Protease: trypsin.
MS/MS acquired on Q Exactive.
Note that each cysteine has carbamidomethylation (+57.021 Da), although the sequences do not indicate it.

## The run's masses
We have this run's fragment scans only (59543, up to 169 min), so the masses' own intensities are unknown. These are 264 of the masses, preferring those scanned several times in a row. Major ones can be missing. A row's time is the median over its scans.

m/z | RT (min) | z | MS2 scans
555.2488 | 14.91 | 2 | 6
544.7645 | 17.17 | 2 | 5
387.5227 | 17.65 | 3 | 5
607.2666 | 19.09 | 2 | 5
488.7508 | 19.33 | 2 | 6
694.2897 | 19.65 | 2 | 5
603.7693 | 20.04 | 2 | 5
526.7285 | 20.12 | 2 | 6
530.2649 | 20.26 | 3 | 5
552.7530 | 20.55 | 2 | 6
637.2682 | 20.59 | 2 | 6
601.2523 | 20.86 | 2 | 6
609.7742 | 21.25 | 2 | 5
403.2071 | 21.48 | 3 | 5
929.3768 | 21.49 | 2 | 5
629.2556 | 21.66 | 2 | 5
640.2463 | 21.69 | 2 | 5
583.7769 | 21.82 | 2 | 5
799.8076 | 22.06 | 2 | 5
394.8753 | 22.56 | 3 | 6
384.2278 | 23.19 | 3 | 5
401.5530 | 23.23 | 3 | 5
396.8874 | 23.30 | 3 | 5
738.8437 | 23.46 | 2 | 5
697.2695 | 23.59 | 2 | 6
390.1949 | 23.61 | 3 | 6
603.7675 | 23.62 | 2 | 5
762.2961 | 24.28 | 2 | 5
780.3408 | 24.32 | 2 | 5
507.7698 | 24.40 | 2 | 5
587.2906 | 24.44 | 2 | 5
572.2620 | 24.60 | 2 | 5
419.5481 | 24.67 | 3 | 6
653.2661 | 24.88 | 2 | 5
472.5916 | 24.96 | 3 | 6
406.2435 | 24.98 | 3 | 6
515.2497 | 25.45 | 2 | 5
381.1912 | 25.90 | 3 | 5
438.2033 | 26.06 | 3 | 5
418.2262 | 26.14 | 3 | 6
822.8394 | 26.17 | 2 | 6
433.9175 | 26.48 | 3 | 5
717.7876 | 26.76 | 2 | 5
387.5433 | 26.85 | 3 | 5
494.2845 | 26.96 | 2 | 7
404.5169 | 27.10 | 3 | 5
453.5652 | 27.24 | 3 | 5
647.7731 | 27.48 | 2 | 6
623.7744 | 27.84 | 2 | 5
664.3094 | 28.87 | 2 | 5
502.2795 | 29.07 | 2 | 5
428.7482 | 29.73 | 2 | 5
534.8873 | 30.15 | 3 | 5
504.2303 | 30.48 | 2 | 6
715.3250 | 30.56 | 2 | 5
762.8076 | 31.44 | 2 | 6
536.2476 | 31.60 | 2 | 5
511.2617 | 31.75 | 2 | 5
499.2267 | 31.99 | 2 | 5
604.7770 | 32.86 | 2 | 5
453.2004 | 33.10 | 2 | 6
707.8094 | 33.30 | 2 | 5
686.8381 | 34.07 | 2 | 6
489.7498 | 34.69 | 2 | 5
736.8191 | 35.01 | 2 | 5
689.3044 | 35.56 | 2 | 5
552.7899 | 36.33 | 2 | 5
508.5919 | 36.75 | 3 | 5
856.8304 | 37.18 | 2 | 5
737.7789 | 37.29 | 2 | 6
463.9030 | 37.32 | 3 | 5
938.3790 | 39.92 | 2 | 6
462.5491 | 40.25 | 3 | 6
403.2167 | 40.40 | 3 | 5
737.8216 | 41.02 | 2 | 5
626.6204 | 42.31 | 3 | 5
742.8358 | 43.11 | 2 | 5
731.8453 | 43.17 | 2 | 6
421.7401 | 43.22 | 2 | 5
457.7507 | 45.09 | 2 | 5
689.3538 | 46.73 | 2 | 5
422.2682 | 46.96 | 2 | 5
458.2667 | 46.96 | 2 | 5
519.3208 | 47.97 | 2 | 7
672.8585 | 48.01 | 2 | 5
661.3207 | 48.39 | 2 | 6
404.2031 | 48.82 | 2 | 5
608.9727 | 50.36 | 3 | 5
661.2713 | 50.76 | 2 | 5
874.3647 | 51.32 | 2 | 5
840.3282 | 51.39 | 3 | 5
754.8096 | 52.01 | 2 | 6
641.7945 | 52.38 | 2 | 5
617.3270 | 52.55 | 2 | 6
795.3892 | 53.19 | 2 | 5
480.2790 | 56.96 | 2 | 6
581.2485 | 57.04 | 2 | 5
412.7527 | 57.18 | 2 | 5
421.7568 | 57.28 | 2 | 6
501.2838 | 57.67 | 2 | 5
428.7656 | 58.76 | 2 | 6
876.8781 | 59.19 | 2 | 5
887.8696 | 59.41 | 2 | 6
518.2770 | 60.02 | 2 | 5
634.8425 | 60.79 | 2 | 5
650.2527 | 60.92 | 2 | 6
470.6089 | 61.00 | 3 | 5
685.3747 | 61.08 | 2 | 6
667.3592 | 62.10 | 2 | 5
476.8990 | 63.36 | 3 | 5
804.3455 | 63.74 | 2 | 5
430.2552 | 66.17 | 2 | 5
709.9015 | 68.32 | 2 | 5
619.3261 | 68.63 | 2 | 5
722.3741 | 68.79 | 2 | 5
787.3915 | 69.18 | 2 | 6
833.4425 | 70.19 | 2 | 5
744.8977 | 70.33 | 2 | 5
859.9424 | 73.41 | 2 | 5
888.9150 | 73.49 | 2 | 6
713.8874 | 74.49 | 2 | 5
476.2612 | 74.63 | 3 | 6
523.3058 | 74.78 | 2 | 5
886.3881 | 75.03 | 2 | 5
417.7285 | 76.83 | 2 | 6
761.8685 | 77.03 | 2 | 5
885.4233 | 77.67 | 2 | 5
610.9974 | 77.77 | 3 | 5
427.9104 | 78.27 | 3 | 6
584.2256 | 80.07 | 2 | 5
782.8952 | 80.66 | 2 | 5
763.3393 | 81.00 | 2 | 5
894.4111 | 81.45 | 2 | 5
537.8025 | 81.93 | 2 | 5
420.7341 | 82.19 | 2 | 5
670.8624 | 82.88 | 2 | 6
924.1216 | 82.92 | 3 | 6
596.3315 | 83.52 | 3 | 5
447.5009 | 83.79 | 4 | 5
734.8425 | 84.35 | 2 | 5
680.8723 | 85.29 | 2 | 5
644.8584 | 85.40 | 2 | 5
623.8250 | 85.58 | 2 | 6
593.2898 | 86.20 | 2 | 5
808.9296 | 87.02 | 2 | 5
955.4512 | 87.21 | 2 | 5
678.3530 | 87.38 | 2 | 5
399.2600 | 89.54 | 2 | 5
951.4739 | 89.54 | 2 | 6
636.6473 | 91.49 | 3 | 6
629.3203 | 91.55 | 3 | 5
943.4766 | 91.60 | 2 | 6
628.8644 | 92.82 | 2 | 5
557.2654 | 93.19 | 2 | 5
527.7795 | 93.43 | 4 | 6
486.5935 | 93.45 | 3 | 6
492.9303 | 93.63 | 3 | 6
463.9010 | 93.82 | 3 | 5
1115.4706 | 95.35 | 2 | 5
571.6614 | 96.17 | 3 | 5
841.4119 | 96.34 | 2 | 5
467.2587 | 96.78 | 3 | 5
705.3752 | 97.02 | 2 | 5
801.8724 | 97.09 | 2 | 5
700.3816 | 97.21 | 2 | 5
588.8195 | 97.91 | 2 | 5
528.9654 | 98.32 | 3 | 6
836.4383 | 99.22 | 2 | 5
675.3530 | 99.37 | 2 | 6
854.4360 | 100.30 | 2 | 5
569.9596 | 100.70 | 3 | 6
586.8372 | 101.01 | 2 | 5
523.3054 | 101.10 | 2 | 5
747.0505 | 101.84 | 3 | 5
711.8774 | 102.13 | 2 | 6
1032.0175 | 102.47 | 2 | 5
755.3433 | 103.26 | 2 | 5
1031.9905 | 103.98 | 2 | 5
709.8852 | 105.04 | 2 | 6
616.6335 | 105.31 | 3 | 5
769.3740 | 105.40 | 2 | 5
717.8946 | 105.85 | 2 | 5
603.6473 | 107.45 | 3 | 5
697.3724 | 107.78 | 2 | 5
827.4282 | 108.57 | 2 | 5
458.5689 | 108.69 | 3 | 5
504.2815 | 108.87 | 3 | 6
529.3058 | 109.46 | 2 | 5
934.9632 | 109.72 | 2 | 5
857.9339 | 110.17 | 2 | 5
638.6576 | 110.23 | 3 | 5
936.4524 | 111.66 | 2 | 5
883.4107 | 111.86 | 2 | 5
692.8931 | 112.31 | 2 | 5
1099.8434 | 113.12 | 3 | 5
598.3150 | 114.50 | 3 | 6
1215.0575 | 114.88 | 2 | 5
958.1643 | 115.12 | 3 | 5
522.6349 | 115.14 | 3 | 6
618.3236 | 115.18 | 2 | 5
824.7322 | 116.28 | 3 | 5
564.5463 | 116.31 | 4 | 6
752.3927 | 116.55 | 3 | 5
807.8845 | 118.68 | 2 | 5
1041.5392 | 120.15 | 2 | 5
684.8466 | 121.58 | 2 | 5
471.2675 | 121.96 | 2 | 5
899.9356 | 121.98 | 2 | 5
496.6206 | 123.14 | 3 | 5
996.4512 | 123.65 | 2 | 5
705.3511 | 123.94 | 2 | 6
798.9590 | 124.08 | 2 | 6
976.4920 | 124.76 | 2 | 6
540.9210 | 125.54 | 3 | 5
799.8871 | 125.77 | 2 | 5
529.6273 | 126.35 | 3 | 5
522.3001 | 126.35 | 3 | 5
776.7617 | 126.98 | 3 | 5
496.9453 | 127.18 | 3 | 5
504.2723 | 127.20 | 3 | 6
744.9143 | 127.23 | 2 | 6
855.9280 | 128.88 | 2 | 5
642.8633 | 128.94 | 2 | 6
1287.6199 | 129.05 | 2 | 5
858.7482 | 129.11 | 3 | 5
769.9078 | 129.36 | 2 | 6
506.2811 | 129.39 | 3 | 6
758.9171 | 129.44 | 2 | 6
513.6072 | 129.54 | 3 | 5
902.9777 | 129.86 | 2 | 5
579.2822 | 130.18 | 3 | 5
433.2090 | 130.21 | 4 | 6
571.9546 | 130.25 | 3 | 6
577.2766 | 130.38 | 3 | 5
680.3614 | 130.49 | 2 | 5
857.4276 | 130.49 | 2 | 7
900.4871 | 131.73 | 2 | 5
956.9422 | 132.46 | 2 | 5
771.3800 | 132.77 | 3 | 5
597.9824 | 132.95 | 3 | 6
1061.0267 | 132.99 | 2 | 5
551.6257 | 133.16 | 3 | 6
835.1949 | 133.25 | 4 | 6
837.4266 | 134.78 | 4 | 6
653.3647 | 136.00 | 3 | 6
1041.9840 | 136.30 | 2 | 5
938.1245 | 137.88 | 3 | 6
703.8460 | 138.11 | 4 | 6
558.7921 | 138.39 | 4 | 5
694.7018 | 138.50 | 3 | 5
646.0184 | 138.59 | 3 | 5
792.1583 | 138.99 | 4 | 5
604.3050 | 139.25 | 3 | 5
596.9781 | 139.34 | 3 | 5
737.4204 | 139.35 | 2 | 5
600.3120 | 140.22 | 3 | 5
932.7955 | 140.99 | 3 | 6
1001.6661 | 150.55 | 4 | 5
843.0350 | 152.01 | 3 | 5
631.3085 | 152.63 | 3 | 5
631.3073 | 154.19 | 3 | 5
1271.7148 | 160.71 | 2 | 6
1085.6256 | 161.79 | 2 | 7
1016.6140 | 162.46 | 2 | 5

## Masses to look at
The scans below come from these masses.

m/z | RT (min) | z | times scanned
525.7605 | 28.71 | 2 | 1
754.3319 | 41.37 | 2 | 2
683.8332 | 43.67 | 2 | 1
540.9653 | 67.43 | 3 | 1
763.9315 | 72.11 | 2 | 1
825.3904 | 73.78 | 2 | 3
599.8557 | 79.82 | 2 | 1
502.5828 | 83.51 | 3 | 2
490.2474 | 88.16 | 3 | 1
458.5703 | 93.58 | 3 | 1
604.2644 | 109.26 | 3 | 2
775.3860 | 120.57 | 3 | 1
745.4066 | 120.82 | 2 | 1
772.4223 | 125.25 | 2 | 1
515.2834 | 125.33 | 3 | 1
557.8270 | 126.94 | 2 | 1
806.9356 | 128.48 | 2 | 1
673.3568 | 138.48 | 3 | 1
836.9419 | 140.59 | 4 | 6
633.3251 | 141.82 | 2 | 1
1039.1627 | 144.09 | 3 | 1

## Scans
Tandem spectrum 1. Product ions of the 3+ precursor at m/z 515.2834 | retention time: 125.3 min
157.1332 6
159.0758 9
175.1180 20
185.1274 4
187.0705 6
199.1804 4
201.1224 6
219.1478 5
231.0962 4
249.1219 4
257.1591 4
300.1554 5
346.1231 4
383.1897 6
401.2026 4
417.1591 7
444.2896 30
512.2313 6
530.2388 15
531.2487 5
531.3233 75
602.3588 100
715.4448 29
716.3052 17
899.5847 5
Ion assignments: 175.1180: y1 +R | 444.2896: y4 +GLV | 531.3233: y5 +S | 602.3588: y6 +A | 715.4448: y7 +I | 187.0705: b2 +AD | 300.1554: b3 +I | 401.2026: b4 +T | 530.2388: b5 +E | 716.3052: b7 +DA | 257.1591: y2-NH3 | 383.1897: b4-H2O | 512.2313: b5-H2O | 159.0758: a2 | 157.1332: internal AL-CO | 185.1274: internal AL | 231.0962: internal TE | 346.1231: internal TED | 417.1591: internal TEDA
Shortlist:
1. ADITEDALIASGLVR (99%)

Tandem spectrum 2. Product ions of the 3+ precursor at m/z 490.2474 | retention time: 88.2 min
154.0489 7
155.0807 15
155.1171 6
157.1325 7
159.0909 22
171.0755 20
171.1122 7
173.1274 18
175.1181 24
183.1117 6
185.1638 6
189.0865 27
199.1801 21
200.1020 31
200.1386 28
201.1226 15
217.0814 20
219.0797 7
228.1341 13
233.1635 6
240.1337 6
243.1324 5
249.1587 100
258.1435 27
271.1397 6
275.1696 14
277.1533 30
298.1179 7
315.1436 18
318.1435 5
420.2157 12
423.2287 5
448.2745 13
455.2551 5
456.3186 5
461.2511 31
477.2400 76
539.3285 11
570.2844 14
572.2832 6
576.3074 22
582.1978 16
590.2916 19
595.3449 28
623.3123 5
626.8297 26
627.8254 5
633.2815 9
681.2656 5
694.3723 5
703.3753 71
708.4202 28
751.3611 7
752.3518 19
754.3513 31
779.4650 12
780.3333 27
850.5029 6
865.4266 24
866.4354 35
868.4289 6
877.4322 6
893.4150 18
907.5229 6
Ion assignments: 175.1181: y1 +R | 420.2157: y4 +GST | 477.2400: y5 +G | 576.3074: y6 +V | 570.2844: y11 2+ | 626.8297: y12 2+ +I | 217.0814: b2 +SE | 582.1978: b5 +IDD(na) | 681.2656: b6 +V | 780.3333: b7 +V | 893.4150: b8 +L | 189.0865: a2 | 865.4266: a8
Shortlist:
1. SEIDDVVLVGGSTR with a sodium ion in place of a proton (+21.982 Da); the site is not settled (90%)

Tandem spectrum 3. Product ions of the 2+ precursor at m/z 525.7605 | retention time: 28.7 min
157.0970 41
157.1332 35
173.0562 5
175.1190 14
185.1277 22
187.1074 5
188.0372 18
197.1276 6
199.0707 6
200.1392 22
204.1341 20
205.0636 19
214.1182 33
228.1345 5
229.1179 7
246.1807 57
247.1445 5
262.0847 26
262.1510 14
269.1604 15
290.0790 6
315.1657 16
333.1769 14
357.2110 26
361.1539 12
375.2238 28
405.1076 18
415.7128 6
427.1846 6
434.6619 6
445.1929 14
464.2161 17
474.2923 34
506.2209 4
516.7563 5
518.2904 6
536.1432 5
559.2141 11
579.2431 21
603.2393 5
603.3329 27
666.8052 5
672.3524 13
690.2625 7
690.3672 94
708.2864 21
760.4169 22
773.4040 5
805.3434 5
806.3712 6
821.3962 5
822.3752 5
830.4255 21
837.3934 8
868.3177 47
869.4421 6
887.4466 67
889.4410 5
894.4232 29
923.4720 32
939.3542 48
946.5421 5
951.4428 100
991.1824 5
Ion assignments: 246.1807: y2 +VK | 375.2238: y3 +E | 474.2923: y4 +V | 603.3329: y5 +E | 690.3672: y6 +S | 837.3934: y7 +M(ox) | 894.4232: y8 +G | 951.4428: y9 +G | 157.0970: b2 +VG | 214.1182: b3 +G | 361.1539: b4 +M(ox) | 805.3434: b8 | 357.2110: y3-H2O | 672.3524: y6-H2O | 773.4040: y7-CH4SO | 830.4255: y8-CH4SO | 887.4466: y9-CH4SO | 559.2141: b6-H2O | 516.7563: prec-H2O 2+ | 205.0636: internal GM(ox) | 229.1179: internal EV | 262.0847: internal GGM(ox) | 445.1929: internal SEVE
Shortlist:
1. VGGM(ox)SEVEVK (99%)

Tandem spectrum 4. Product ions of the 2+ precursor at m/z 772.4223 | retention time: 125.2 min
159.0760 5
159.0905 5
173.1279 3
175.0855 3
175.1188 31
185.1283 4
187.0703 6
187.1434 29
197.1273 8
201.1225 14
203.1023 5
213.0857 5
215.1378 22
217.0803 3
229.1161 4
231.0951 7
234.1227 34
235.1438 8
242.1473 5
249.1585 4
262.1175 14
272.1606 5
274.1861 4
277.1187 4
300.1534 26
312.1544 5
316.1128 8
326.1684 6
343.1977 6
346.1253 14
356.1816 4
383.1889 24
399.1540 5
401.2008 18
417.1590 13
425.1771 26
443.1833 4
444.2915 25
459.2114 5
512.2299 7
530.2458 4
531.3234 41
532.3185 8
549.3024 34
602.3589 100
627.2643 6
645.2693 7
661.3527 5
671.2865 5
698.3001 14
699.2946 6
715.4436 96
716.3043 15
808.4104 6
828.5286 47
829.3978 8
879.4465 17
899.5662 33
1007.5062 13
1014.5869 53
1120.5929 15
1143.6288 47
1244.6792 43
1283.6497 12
The same neutral mass as scan 1, in a different charge state and at about the same time. Recurring here: that scan's b4, b5, b7, y1, y4, y5, y6 and y7.
Ion assignments: 175.1188: y1 +R | 274.1861: y2 +V | 444.2915: y4 +GL | 531.3234: y5 +S | 602.3589: y6 +A | 715.4436: y7 +I | 828.5286: y8 +L | 899.5662: y9 +A | 1014.5869: y10 +D | 1143.6288: y11 +E | 1244.6792: y12 +T | 187.0703: b2 +AD | 300.1534: b3 +I | 401.2008: b4 +T | 530.2458: b5 +E | 645.2693: b6 +D | 716.3043: b7 +A | 829.3978: b8 +L | 383.1889: b4-H2O | 512.2299: b5-H2O | 627.2643: b6-H2O | 698.3001: b7-H2O | 159.0760: a2 | 272.1606: a3 | 185.1283: internal AL | 187.1434: internal IT-CO | 197.1273: internal IT-H2O | 201.1225: internal DI-CO | 203.1023: internal TE-CO | 213.0857: internal TE-H2O | 215.1378: internal IT | 229.1161: internal DI | 231.0951: internal TE | 316.1128: internal EDA | 346.1253: internal TED | 417.1590: internal TEDA
Shortlist:
1. ADITEDALIASGLVR (99%)

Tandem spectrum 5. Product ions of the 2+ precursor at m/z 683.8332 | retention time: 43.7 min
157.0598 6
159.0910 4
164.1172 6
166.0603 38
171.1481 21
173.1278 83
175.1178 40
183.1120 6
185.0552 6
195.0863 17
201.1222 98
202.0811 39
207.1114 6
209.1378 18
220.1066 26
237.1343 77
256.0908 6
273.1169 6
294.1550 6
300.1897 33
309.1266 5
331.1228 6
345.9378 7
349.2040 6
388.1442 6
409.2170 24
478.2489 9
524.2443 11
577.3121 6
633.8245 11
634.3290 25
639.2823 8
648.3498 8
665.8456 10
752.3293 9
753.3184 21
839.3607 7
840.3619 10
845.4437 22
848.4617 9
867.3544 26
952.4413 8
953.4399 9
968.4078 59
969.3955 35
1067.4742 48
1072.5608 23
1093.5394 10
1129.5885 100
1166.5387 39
Ion assignments: 175.1178: y1 +R | 409.2170: y3 +AY | 524.2443: y4 +D | 753.3184: y6 +ND | 867.3544: y7 +N | 968.4078: y8 +T | 1067.4742: y9 +V | 1166.5387: y10 +V | 201.1222: b2 +TV | 300.1897: b3 +V | 183.1120: b2-H2O | 173.1278: a2
Shortlist:
1. TVVVTNNDDAYR (99%)

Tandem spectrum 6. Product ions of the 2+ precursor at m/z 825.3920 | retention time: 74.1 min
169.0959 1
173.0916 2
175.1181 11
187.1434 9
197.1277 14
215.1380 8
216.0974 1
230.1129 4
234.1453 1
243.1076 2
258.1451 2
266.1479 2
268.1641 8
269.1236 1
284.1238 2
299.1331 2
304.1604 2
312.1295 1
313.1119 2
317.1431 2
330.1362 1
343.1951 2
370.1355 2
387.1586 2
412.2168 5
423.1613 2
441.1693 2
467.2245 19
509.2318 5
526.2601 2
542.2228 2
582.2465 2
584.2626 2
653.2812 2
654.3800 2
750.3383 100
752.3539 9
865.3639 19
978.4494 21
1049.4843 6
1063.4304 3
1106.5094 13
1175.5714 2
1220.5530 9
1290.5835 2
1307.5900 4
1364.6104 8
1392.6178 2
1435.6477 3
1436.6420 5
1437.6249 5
Ion assignments: 175.1181: y1 +R | 304.1604: y2 +E | 467.2245: y3 +Y | 582.2465: y4 +D | 653.2812: y5 +A | 750.3383: y6 +P | 865.3639: y7 +D | 978.4494: y8 +L | 1049.4843: y9 +A | 1106.5094: y10 +G | 1220.5530: y11 +N | 1307.5900: y12 +S | 1364.6104: y13 +G | 1435.6477: y14 +A | 215.1380: b2 +LT | 343.1951: b4 +AG | 197.1277: b2-H2O | 268.1641: b3-H2O | 412.2168: b5-H2O | 526.2601: b6-H2O | 584.2626: b7-NH3 | 187.1434: a2 | 169.0959: internal PA | 173.0916: internal TA | 216.0974: internal AGS | 230.1129: internal TAG | 243.1076: internal NGA | 284.1238: internal DPA | 317.1431: internal TAGS
Shortlist:
1. LTAGSNGALDPADYER (99%)

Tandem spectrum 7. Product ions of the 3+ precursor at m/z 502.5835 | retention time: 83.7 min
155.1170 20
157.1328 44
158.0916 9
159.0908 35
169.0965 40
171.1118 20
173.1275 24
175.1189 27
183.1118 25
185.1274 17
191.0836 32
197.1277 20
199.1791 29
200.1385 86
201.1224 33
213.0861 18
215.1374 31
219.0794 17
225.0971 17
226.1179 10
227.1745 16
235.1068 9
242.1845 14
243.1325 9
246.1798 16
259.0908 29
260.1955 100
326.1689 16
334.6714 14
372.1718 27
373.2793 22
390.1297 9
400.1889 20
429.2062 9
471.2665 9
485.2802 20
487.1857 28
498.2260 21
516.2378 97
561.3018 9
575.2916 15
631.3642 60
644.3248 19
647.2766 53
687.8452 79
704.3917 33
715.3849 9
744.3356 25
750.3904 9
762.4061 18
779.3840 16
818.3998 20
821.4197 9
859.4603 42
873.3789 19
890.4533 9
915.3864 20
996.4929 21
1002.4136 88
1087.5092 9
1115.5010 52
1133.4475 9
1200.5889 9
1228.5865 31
Ion assignments: 260.1955: y2 +IK | 373.2793: y3 +I | 631.3642: y5 +EE | 762.4061: y6 +M | 859.4603: y7 +P | 644.3248: y10 2+ +E(me)RD(me) | 687.8452: y11 2+ +S | 219.0794: b2 +MS | 647.2766: b5 +E(me)RD(me) | 744.3356: b6 +P | 1133.4475: b9 +MEE | 242.1845: y2-H2O | 191.0836: a2 | 372.1718: internal EEI | 390.1297: internal MEE | 429.2062: internal E(me)RD(me) | 487.1857: internal D(me)PME | 516.2378: internal SE(me)RD(me)
Shortlist:
1. MSE(me)RD(me)PMEEIIK (40%)
2. MSER(me)D(me)PMEEIIK (30%)
3. MSE(me)R(me)DPMEEIIK (20%)
The doubt is over which residue is modified.

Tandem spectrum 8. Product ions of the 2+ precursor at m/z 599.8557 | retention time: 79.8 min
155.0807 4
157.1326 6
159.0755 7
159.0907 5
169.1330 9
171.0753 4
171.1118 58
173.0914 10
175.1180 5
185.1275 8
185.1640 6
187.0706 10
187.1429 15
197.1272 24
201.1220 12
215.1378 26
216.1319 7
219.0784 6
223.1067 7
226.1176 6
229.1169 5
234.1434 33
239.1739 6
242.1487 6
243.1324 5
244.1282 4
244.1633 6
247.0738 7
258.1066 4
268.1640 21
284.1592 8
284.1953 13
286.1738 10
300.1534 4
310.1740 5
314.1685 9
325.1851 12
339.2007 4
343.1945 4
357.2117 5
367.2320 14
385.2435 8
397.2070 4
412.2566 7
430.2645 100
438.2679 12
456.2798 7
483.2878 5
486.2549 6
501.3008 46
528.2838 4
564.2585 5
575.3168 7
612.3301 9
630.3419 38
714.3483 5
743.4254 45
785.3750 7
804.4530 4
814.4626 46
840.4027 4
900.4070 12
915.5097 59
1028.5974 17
Ion assignments: 234.1434: y2 +SK | 430.2645: y4 +PV | 501.3008: y5 +A | 630.3419: y6 +E | 743.4254: y7 +L | 814.4626: y8 +A | 915.5097: y9 +T | 1028.5974: y10 +I | 171.1118: b2 +AV | 284.1953: b3 +I | 385.2435: b4 +T | 456.2798: b5 +A | 216.1319: y2-H2O | 412.2566: y4-H2O | 483.2878: y5-H2O | 612.3301: y6-H2O | 367.2320: b4-H2O | 438.2679: b5-H2O | 155.0807: internal TA-H2O | 157.1326: internal AL-CO | 169.1330: internal PV-CO | 173.0914: internal TA | 185.1275: internal AL | 187.1429: internal IT-CO | 197.1272: internal PV | 215.1378: internal IT | 243.1324: internal LE | 268.1640: internal APV | 284.1592: internal PVS | 286.1738: internal ITA | 314.1685: internal ALE | 397.2070: internal EAPV
Shortlist:
1. AVITALEAPVSK (99%)

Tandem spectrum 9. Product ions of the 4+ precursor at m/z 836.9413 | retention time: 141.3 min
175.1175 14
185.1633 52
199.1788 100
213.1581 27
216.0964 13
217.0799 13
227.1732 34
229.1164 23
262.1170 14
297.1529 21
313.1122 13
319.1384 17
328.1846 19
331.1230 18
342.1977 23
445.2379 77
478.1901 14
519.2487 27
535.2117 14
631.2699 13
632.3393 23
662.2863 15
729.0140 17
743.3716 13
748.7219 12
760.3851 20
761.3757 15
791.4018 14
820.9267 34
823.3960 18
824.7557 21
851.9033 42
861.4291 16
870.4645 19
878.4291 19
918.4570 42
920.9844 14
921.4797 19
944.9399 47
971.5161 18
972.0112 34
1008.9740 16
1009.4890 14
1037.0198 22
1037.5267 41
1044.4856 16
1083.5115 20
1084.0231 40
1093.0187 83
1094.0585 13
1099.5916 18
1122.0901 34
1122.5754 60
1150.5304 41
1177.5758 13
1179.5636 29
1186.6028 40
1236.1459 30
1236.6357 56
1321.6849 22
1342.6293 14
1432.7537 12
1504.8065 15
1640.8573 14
Ion assignments: -
Shortlist: unidentified

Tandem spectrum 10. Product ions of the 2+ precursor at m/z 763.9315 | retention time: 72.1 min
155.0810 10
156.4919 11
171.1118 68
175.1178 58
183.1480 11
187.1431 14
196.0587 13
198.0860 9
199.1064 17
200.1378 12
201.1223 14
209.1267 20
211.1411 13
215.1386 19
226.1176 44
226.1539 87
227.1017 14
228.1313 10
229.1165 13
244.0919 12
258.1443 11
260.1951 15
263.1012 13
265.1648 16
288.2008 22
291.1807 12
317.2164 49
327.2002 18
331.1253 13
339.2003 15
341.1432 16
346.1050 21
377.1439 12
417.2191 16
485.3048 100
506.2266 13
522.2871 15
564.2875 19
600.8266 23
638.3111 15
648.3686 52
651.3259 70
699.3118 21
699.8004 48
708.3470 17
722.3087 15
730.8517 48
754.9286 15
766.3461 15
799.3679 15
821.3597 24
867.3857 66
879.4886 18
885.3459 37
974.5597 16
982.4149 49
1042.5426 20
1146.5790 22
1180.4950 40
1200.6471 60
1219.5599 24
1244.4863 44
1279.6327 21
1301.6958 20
Ion assignments: 260.1951: y2 +LK | 317.2164: y3 +G | 485.3048: y5 +PA | 648.3686: y6 +Y | 974.5597: y9 +NVI | 1200.6471: y11 +PE | 600.8266: y11 2+ | 1301.6958: y12 +T | 226.1539: b2 +KP | 327.2002: b3 +T | 879.4886: b8 | 1042.5426: b9 +Y | 209.1267: b2-NH3 | 754.9286: prec-H2O 2+ | 226.1176: internal PAG | 339.2003: internal PAGL | 341.1432: internal PEN | 638.3111: internal PTPENV
Shortlist:
1. KPTPENVIYPAGLK (99%)

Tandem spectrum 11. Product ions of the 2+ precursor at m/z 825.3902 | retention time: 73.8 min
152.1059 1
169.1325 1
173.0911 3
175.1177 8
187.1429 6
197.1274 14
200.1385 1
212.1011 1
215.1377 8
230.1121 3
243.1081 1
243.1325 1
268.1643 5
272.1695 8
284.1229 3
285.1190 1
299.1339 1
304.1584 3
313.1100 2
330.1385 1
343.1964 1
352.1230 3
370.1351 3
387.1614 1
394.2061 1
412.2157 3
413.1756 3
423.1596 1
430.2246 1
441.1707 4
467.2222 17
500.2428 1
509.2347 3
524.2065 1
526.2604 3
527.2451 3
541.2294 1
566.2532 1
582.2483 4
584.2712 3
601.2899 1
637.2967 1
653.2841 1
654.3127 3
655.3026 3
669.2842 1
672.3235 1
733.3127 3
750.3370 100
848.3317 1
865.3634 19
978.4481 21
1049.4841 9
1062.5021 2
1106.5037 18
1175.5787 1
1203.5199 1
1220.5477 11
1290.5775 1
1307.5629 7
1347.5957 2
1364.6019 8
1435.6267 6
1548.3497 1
The same precursor as scan 6 and at about the same time. The peaks in common include scan 6's y6, y7, y8, y9, y10, y11, y13 and y14.
Ion assignments: 175.1177: y1 +R | 304.1584: y2 +E | 467.2222: y3 +Y | 582.2483: y4 +D | 653.2841: y5 +A | 750.3370: y6 +P | 865.3634: y7 +D | 978.4481: y8 +L | 1049.4841: y9 +A | 1106.5037: y10 +G | 1220.5477: y11 +N | 1364.6019: y13 +GS | 1435.6267: y14 +A | 215.1377: b2 +LT | 343.1964: b4 +AG | 430.2246: b5 +S | 601.2899: b7 +NG | 672.3235: b8 +A | 733.3127: y6-NH3 | 848.3317: y7-NH3 | 1203.5199: y11-NH3 | 197.1274: b2-H2O | 268.1643: b3-H2O | 412.2157: b5-H2O | 526.2604: b6-H2O | 527.2451: b6-NH3 | 654.3127: b8-H2O | 655.3026: b8-NH3 | 187.1429: a2 | 173.0911: internal TA | 212.1011: internal TAG-H2O | 230.1121: internal TAG | 243.1081: internal NGA | 284.1229: internal DPA | 330.1385: internal AGSN
Shortlist:
1. LTAGSNGALDPADYER (99%)

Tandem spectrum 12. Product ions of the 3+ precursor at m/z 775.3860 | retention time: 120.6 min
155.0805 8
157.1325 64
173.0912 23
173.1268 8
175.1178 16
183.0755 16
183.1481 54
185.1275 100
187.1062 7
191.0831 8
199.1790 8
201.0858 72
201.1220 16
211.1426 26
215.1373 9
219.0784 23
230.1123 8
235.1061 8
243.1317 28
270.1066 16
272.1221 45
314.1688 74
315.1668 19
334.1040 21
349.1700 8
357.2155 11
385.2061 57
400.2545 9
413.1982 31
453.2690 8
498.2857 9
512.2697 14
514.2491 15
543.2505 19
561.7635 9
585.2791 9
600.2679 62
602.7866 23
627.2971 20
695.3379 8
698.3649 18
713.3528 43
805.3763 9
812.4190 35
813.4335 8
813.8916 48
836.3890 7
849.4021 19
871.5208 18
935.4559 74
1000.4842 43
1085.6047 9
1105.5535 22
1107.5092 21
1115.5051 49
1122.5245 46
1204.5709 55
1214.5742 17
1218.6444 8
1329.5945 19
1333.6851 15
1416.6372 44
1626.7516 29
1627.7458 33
Ion assignments: 349.1700: y3 +SDK | 543.2505: y5 +GH | 600.2679: y6 +G | 713.3528: y7 +I | 812.4190: y8 +V | 1000.4842: y10 +GM | 1115.5051: y11 +D | 1214.5742: y12 +V | 1329.5945: y13 +D | 1416.6372: y14 +S | 1626.7516: y16 +PI | 813.8916: y16 2+ | 849.4021: y17 2+ +A | 185.1275: b2 +LA | 314.1688: b3 +E | 385.2061: b4 +A | 498.2857: b5 +L | 698.3649: b7 +EA | 235.1061: y4-NH3 2+ | 695.3379: y7-H2O | 805.3763: y16-NH3 2+ | 157.1325: a2 | 173.0912: internal AE-CO | 173.1268: internal IS-CO | 183.0755: internal AE-H2O | 183.1481: internal PI-CO | 201.0858: internal AE | 201.1220: internal IS | 211.1426: internal PI | 215.1373: internal LE-CO | 243.1317: internal LE | 272.1221: internal AEA | 413.1982: internal PISD | 512.2697: internal PISDV | 627.2971: internal PISDVD | 1627.7458: y16 isotope
Shortlist:
1. LAEALEAPISDVDGMVIGGHSDK (99%)

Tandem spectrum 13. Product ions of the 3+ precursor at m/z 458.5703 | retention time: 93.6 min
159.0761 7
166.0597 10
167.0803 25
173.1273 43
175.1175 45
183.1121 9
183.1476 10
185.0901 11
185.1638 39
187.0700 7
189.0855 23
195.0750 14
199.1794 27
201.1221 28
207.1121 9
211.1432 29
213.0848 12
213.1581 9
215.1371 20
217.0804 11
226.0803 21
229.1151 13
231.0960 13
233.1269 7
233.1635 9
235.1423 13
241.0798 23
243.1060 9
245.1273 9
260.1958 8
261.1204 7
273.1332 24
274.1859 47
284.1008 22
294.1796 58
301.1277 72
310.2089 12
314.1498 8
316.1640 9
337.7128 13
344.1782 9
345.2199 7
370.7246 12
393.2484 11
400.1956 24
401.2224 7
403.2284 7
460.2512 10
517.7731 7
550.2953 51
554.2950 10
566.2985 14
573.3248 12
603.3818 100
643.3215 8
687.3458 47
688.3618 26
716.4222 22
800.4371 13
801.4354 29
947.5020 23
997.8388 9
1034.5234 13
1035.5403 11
Ion assignments: 175.1175: y1 +R | 274.1859: y2 +V | 403.2284: y3 +E | 550.2953: y4 +F | 344.1782: y5 2+ +H | 800.4371: y6 +L | 947.5020: y7 +F | 1034.5234: y8 +S | 517.7731: y8 2+ | 566.2985: y9 2+ +P | 243.1060: b3 +AGN | 687.3458: b7 | 643.3215: y11-NH3 2+ | 226.0803: b3-NH3
Shortlist:
1. AGNPSFLHFEVR (99%)

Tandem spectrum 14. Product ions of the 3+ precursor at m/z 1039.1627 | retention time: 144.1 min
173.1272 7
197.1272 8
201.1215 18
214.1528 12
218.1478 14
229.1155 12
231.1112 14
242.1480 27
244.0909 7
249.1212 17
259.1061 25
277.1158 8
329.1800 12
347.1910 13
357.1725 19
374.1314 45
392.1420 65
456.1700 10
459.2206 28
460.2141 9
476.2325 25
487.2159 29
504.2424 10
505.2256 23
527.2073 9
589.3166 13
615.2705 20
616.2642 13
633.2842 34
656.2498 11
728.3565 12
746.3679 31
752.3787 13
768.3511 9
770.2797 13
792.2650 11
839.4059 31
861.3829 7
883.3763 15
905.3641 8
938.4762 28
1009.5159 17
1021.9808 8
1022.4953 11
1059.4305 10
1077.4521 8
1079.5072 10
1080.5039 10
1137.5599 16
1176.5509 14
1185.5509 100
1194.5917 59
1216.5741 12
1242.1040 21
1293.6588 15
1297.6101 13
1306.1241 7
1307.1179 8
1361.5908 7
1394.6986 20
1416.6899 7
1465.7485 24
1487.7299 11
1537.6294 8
Ion assignments: 218.1478: y2 +AK | 347.1910: y3 +E | 476.2325: y4 +E | 589.3166: y5 +I | 752.3787: y6 +Y | 839.4059: y7 +S | 938.4762: y8 +V | 1009.5159: y9 +A | 1137.5599: y10 +Q | 1194.5917: y11 +G | 1293.6588: y12 +V | 1394.6986: y13 +T | 1465.7485: y14 +A | 1079.5072: y20 2+ | 1185.5509: y22 2+ +PD | 1242.1040: y23 2+ +I | 1306.1241: y24 2+ +Q | 277.1158: b2 +EF | 392.1420: b3 +D | 505.2256: b4 +I | 633.2842: b5 +Q | 746.3679: b6 +I | 1537.6294: b13 | 201.1215: y2-NH3 | 329.1800: y3-H2O | 1176.5509: y22-H2O 2+ | 1297.6101: y24-NH3 2+ | 259.1061: b2-H2O | 374.1314: b3-H2O | 487.2159: b4-H2O | 615.2705: b5-H2O | 616.2642: b5-NH3 | 728.3565: b6-H2O | 1077.4521: b9-H2O | 249.1212: a2 | 214.1528: internal IQ-CO | 229.1155: internal DI | 242.1480: internal IQ | 244.0909: internal EN | 357.1725: internal DIQ | 504.2424: internal FDIQ
Shortlist:
1. EFDIQIPDDQAENIATVGQAVSYIEEAK with a sodium ion in place of a proton (+21.982 Da); the site is not settled (90%)

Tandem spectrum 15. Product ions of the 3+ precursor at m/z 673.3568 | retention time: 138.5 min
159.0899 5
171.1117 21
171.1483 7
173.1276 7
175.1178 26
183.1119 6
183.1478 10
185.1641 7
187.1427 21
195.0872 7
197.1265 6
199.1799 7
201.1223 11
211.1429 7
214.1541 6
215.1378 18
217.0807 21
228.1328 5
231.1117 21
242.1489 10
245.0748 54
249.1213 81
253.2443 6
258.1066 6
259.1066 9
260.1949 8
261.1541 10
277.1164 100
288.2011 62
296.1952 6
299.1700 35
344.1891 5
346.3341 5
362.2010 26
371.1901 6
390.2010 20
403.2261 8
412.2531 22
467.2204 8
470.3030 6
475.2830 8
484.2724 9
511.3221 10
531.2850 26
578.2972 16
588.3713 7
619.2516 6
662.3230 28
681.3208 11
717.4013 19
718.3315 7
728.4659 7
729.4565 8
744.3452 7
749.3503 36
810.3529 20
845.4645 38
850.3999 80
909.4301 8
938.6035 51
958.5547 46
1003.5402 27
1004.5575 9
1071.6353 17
Ion assignments: 175.1178: y1 +R | 288.2011: y2 +L | 403.2261: y3 +D | 531.2850: y4 +Q | 662.3230: y5 +M | 749.3503: y6 +S | 850.3999: y7 +T | 171.1117: b2 +AV | 299.1700: b3 +Q | 412.2531: b4 +L | 511.3221: b5 +V
Shortlist:
1. AVQLVTLADSGITSMQDLR (99%)

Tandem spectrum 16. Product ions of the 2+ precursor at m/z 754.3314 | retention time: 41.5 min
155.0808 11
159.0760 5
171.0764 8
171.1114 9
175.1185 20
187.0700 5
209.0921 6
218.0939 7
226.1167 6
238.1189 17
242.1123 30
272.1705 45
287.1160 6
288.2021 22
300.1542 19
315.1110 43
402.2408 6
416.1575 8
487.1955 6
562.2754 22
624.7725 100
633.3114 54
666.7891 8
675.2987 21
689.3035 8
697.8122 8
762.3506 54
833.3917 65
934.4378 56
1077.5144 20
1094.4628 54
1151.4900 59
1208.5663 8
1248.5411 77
Ion assignments: 175.1185: y1 +R | 288.2021: y2 +L | 402.2408: y3 +N | 562.2754: y4 +C | 633.3114: y5 +A | 762.3506: y6 +E | 833.3917: y7 +A | 934.4378: y8 +T | 1094.4628: y9 +C | 1151.4900: y10 +G | 1248.5411: y11 +P | 624.7725: y11 2+ | 675.2987: y12 2+ +T | 159.0760: b2 +AS | 666.7891: y12-NH3 2+ | 242.1123: b3-H2O | 155.0808: internal PG | 315.1110: internal PGC | 416.1575: internal TPGC | 487.1955: internal PGCTA
Shortlist:
1. ASTPGCTAEACNLR (99%)

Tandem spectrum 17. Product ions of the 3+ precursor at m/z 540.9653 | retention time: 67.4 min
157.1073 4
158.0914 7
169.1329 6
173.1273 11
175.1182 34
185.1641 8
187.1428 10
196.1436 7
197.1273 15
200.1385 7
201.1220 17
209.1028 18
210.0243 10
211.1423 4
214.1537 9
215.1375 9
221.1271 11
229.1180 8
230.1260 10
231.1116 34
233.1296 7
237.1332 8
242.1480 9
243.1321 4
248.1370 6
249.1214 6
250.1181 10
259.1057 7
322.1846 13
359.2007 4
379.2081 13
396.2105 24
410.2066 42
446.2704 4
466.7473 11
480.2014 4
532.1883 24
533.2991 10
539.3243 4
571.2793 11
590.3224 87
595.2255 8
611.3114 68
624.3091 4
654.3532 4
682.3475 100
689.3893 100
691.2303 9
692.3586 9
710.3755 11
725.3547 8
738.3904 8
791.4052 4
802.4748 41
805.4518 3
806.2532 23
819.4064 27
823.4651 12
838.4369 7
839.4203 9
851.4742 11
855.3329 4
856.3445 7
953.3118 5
Ion assignments: 175.1182: y1 +R | 446.2704: y4 +SIA | 533.2991: y5 +S | 590.3224: y6 +G | 689.3893: y7 +V | 802.4748: y8 +L | 611.3114: b5 | 682.3475: b6 +A | 819.4064: b7 +H | 410.2066: b7 2+ | 466.7473: b8 2+ +L | 157.1073: y1-H2O | 158.0914: y1-NH3 | 237.1332: b2-NH3 | 654.3532: a6 | 173.1273: internal SI-CO | 201.1220: internal SI | 209.1028: internal AH | 215.1375: internal EL-CO | 229.1180: internal LD | 243.1321: internal EL | 322.1846: internal AHL
Shortlist:
1. RPELDAHLVGSSIAR (99%)

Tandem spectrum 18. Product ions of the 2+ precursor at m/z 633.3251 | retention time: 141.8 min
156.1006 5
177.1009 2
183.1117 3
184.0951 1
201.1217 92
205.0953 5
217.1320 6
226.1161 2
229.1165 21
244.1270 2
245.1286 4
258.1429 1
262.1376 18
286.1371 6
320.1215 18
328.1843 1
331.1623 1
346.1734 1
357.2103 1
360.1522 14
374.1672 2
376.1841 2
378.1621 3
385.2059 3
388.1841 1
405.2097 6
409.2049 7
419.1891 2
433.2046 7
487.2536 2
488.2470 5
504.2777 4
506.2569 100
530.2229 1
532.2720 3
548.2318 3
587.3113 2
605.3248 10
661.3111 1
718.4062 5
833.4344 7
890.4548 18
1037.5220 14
Ion assignments: 262.1376: y2 +DK | 409.2049: y3 +F | 506.2569: y4 +P | 605.3248: y5 +V | 718.4062: y6 +L | 833.4344: y7 +D | 890.4548: y8 +G | 1037.5220: y9 +F | 229.1165: b2 +DI | 376.1841: b3 +F | 433.2046: b4 +G | 548.2318: b5 +D | 661.3111: b6 +L | 244.1270: y2-H2O | 488.2470: y4-H2O | 587.3113: y5-H2O | 530.2229: b5-H2O | 201.1217: a2 | 405.2097: a4 | 177.1009: internal FG-CO | 205.0953: internal FG | 217.1320: internal PF-CO | 245.1286: internal PF | 286.1371: internal GDL | 320.1215: internal FGD | 328.1843: internal DLV | 360.1522: internal PFD | 385.2059: internal GDLV
Shortlist:
1. DIFGDLVPFDK (99%)

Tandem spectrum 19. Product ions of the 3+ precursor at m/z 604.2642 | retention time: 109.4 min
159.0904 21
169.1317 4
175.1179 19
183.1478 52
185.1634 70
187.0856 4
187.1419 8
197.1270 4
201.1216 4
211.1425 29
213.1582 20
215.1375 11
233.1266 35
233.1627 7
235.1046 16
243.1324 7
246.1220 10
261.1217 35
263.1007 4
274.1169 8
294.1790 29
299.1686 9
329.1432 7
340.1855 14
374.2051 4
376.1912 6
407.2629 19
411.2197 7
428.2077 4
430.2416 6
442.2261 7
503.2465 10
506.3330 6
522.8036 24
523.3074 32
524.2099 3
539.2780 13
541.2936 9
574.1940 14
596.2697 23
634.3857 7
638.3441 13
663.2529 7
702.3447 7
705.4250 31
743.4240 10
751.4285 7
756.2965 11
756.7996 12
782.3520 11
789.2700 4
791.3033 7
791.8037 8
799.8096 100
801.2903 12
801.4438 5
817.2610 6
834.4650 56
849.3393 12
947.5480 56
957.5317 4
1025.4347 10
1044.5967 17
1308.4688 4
Ion assignments: 175.1179: y1 +R | 376.1912: y3 +SN | 596.2697: y5 +GY | 782.3520: y6 +W | 1025.4347: y8 +NE | 663.2529: y10 2+ +YD(na) | 756.2965: y11 2+ +W | 799.8096: y12 2+ +S | 849.3393: y13 2+ +V | 213.1582: b2 +LV | 261.1217: y4-H2O 2+ | 1308.4688: y10-NH3 | 791.3033: y12-NH3 2+ | 185.1634: a2 | 159.0904: W immonium | 756.7996: y11 2+ isotope | 791.8037: y12-NH3 2+ isotope
Shortlist:
1. LVSWYDNEWGYSNR with a sodium ion in place of a proton (+21.982 Da); the site is not settled (90%)

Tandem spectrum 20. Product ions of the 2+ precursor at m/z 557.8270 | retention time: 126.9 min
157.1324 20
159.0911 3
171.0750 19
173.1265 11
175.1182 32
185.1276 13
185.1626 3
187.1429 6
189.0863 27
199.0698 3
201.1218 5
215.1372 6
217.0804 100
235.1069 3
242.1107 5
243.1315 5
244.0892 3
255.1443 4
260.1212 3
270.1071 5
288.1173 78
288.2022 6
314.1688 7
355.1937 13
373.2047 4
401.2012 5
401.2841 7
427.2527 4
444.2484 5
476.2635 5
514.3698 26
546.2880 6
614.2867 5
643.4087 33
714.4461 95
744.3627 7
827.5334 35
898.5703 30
Ion assignments: -
Shortlist: unassigned

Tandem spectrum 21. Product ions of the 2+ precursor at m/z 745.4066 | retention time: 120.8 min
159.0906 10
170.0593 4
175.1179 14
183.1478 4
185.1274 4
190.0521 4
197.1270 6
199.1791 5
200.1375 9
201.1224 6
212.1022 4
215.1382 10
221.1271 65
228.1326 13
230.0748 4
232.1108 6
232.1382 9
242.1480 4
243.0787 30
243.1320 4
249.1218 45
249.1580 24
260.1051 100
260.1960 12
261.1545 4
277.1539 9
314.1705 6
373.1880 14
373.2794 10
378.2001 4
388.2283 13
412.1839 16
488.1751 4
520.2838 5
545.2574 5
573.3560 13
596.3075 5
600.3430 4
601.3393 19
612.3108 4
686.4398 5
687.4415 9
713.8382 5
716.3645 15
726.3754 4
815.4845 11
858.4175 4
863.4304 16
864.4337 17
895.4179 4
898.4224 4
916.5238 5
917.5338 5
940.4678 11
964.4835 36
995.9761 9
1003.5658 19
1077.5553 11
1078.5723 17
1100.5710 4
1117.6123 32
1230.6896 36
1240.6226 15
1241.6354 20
Ion assignments: 260.1960: y2 +IK | 373.2794: y3 +L | 573.3560: y5 +AE | 686.4398: y6 +I | 815.4845: y7 +E | 916.5238: y8 +T | 1003.5658: y9 +S | 1117.6123: y10 +N | 1230.6896: y11 +L | 260.1051: b2 +MQ | 373.1880: b3 +L | 1100.5710: y10-NH3 | 243.0787: b2-NH3 | 232.1108: a2 | 314.1705: internal EIA | 917.5338: y8 isotope
Shortlist:
1. MQLNSTEIAELIK (90%)
Further peaks fit a co-eluting peptide: TFYLTFDNVGVGR (2+, m/z 744.88): 175.1179: y1 | 232.1382: y2 | 249.1218: b2 | 388.2283: y4 | 412.1839: b3 | 601.3393: y6 | 716.3645: y7 | 863.4304: y8 | 964.4835: y9 | 1240.6226: y11

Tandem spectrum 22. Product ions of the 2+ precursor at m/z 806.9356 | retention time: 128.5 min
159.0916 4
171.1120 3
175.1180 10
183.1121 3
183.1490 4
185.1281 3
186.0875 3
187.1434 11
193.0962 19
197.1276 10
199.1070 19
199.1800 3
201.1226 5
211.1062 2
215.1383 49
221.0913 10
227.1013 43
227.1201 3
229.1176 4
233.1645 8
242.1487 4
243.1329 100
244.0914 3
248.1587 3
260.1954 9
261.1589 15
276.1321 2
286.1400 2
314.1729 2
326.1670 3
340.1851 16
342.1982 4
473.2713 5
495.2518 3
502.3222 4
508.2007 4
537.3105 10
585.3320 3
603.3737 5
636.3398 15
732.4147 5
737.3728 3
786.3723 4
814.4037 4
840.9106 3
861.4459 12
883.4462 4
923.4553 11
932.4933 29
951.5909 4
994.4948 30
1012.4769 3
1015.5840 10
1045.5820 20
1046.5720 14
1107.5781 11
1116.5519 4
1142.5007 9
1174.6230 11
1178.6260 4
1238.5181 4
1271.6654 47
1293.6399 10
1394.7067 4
Ion assignments: 260.1954: y2 +IK | 502.3222: y4 +LE | 603.3737: y5 +T | 732.4147: y6 +E | 861.4459: y7 +E | 932.4933: y8 +A | 1045.5820: y9 +I | 1174.6230: y10 +E | 1271.6654: y11 +P | 636.3398: y11 2+ | 243.1329: b2 +LE | 342.1982: b3 +V | 215.1383: a2 | 185.1281: internal IA | 197.1276: internal VP | 199.1070: internal PE-CO | 201.1226: internal EV-CO | 211.1062: internal EV-H2O | 227.1013: internal PE | 229.1176: internal EV | 314.1729: internal EIA | 340.1851: internal PEI
Shortlist:
1. LEVPEIAEETLEIK (99%)

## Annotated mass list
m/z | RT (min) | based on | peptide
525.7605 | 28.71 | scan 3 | VGGM(ox)SEVEVK
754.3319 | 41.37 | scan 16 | ASTPGCTAEACNLR
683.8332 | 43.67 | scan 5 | TVVVTNNDDAYR
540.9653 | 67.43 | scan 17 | RPELDAHLVGSSIAR
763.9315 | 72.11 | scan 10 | KPTPENVIYPAGLK
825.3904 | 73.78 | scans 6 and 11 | LTAGSNGALDPADYER
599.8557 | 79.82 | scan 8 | AVITALEAPVSK
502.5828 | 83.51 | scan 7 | MSE(me)RD(me)PMEEIIK (site uncertain)
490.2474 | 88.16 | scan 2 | SEIDDVVLVGGSTR + a sodium ion in place of a proton (+21.982 Da) (site open)
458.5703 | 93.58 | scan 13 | AGNPSFLHFEVR
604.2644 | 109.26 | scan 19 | LVSWYDNEWGYSNR + a sodium ion in place of a proton (+21.982 Da) (site open)
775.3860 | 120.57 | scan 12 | LAEALEAPISDVDGMVIGGHSDK
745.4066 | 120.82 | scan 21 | MQLNSTEIAELIK
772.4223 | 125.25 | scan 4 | ADITEDALIASGLVR
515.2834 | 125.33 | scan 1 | ADITEDALIASGLVR
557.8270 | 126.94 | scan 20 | unassigned
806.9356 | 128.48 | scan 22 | LEVPEIAEETLEIK
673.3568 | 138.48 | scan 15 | AVQLVTLADSGITSMQDLR
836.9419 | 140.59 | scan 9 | unassigned
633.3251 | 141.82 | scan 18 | DIFGDLVPFDK
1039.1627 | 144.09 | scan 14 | EFDIQIPDDQAENIATVGQAVSYIEEAK plus a sodium ion in place of a proton (+21.982 Da), site not determined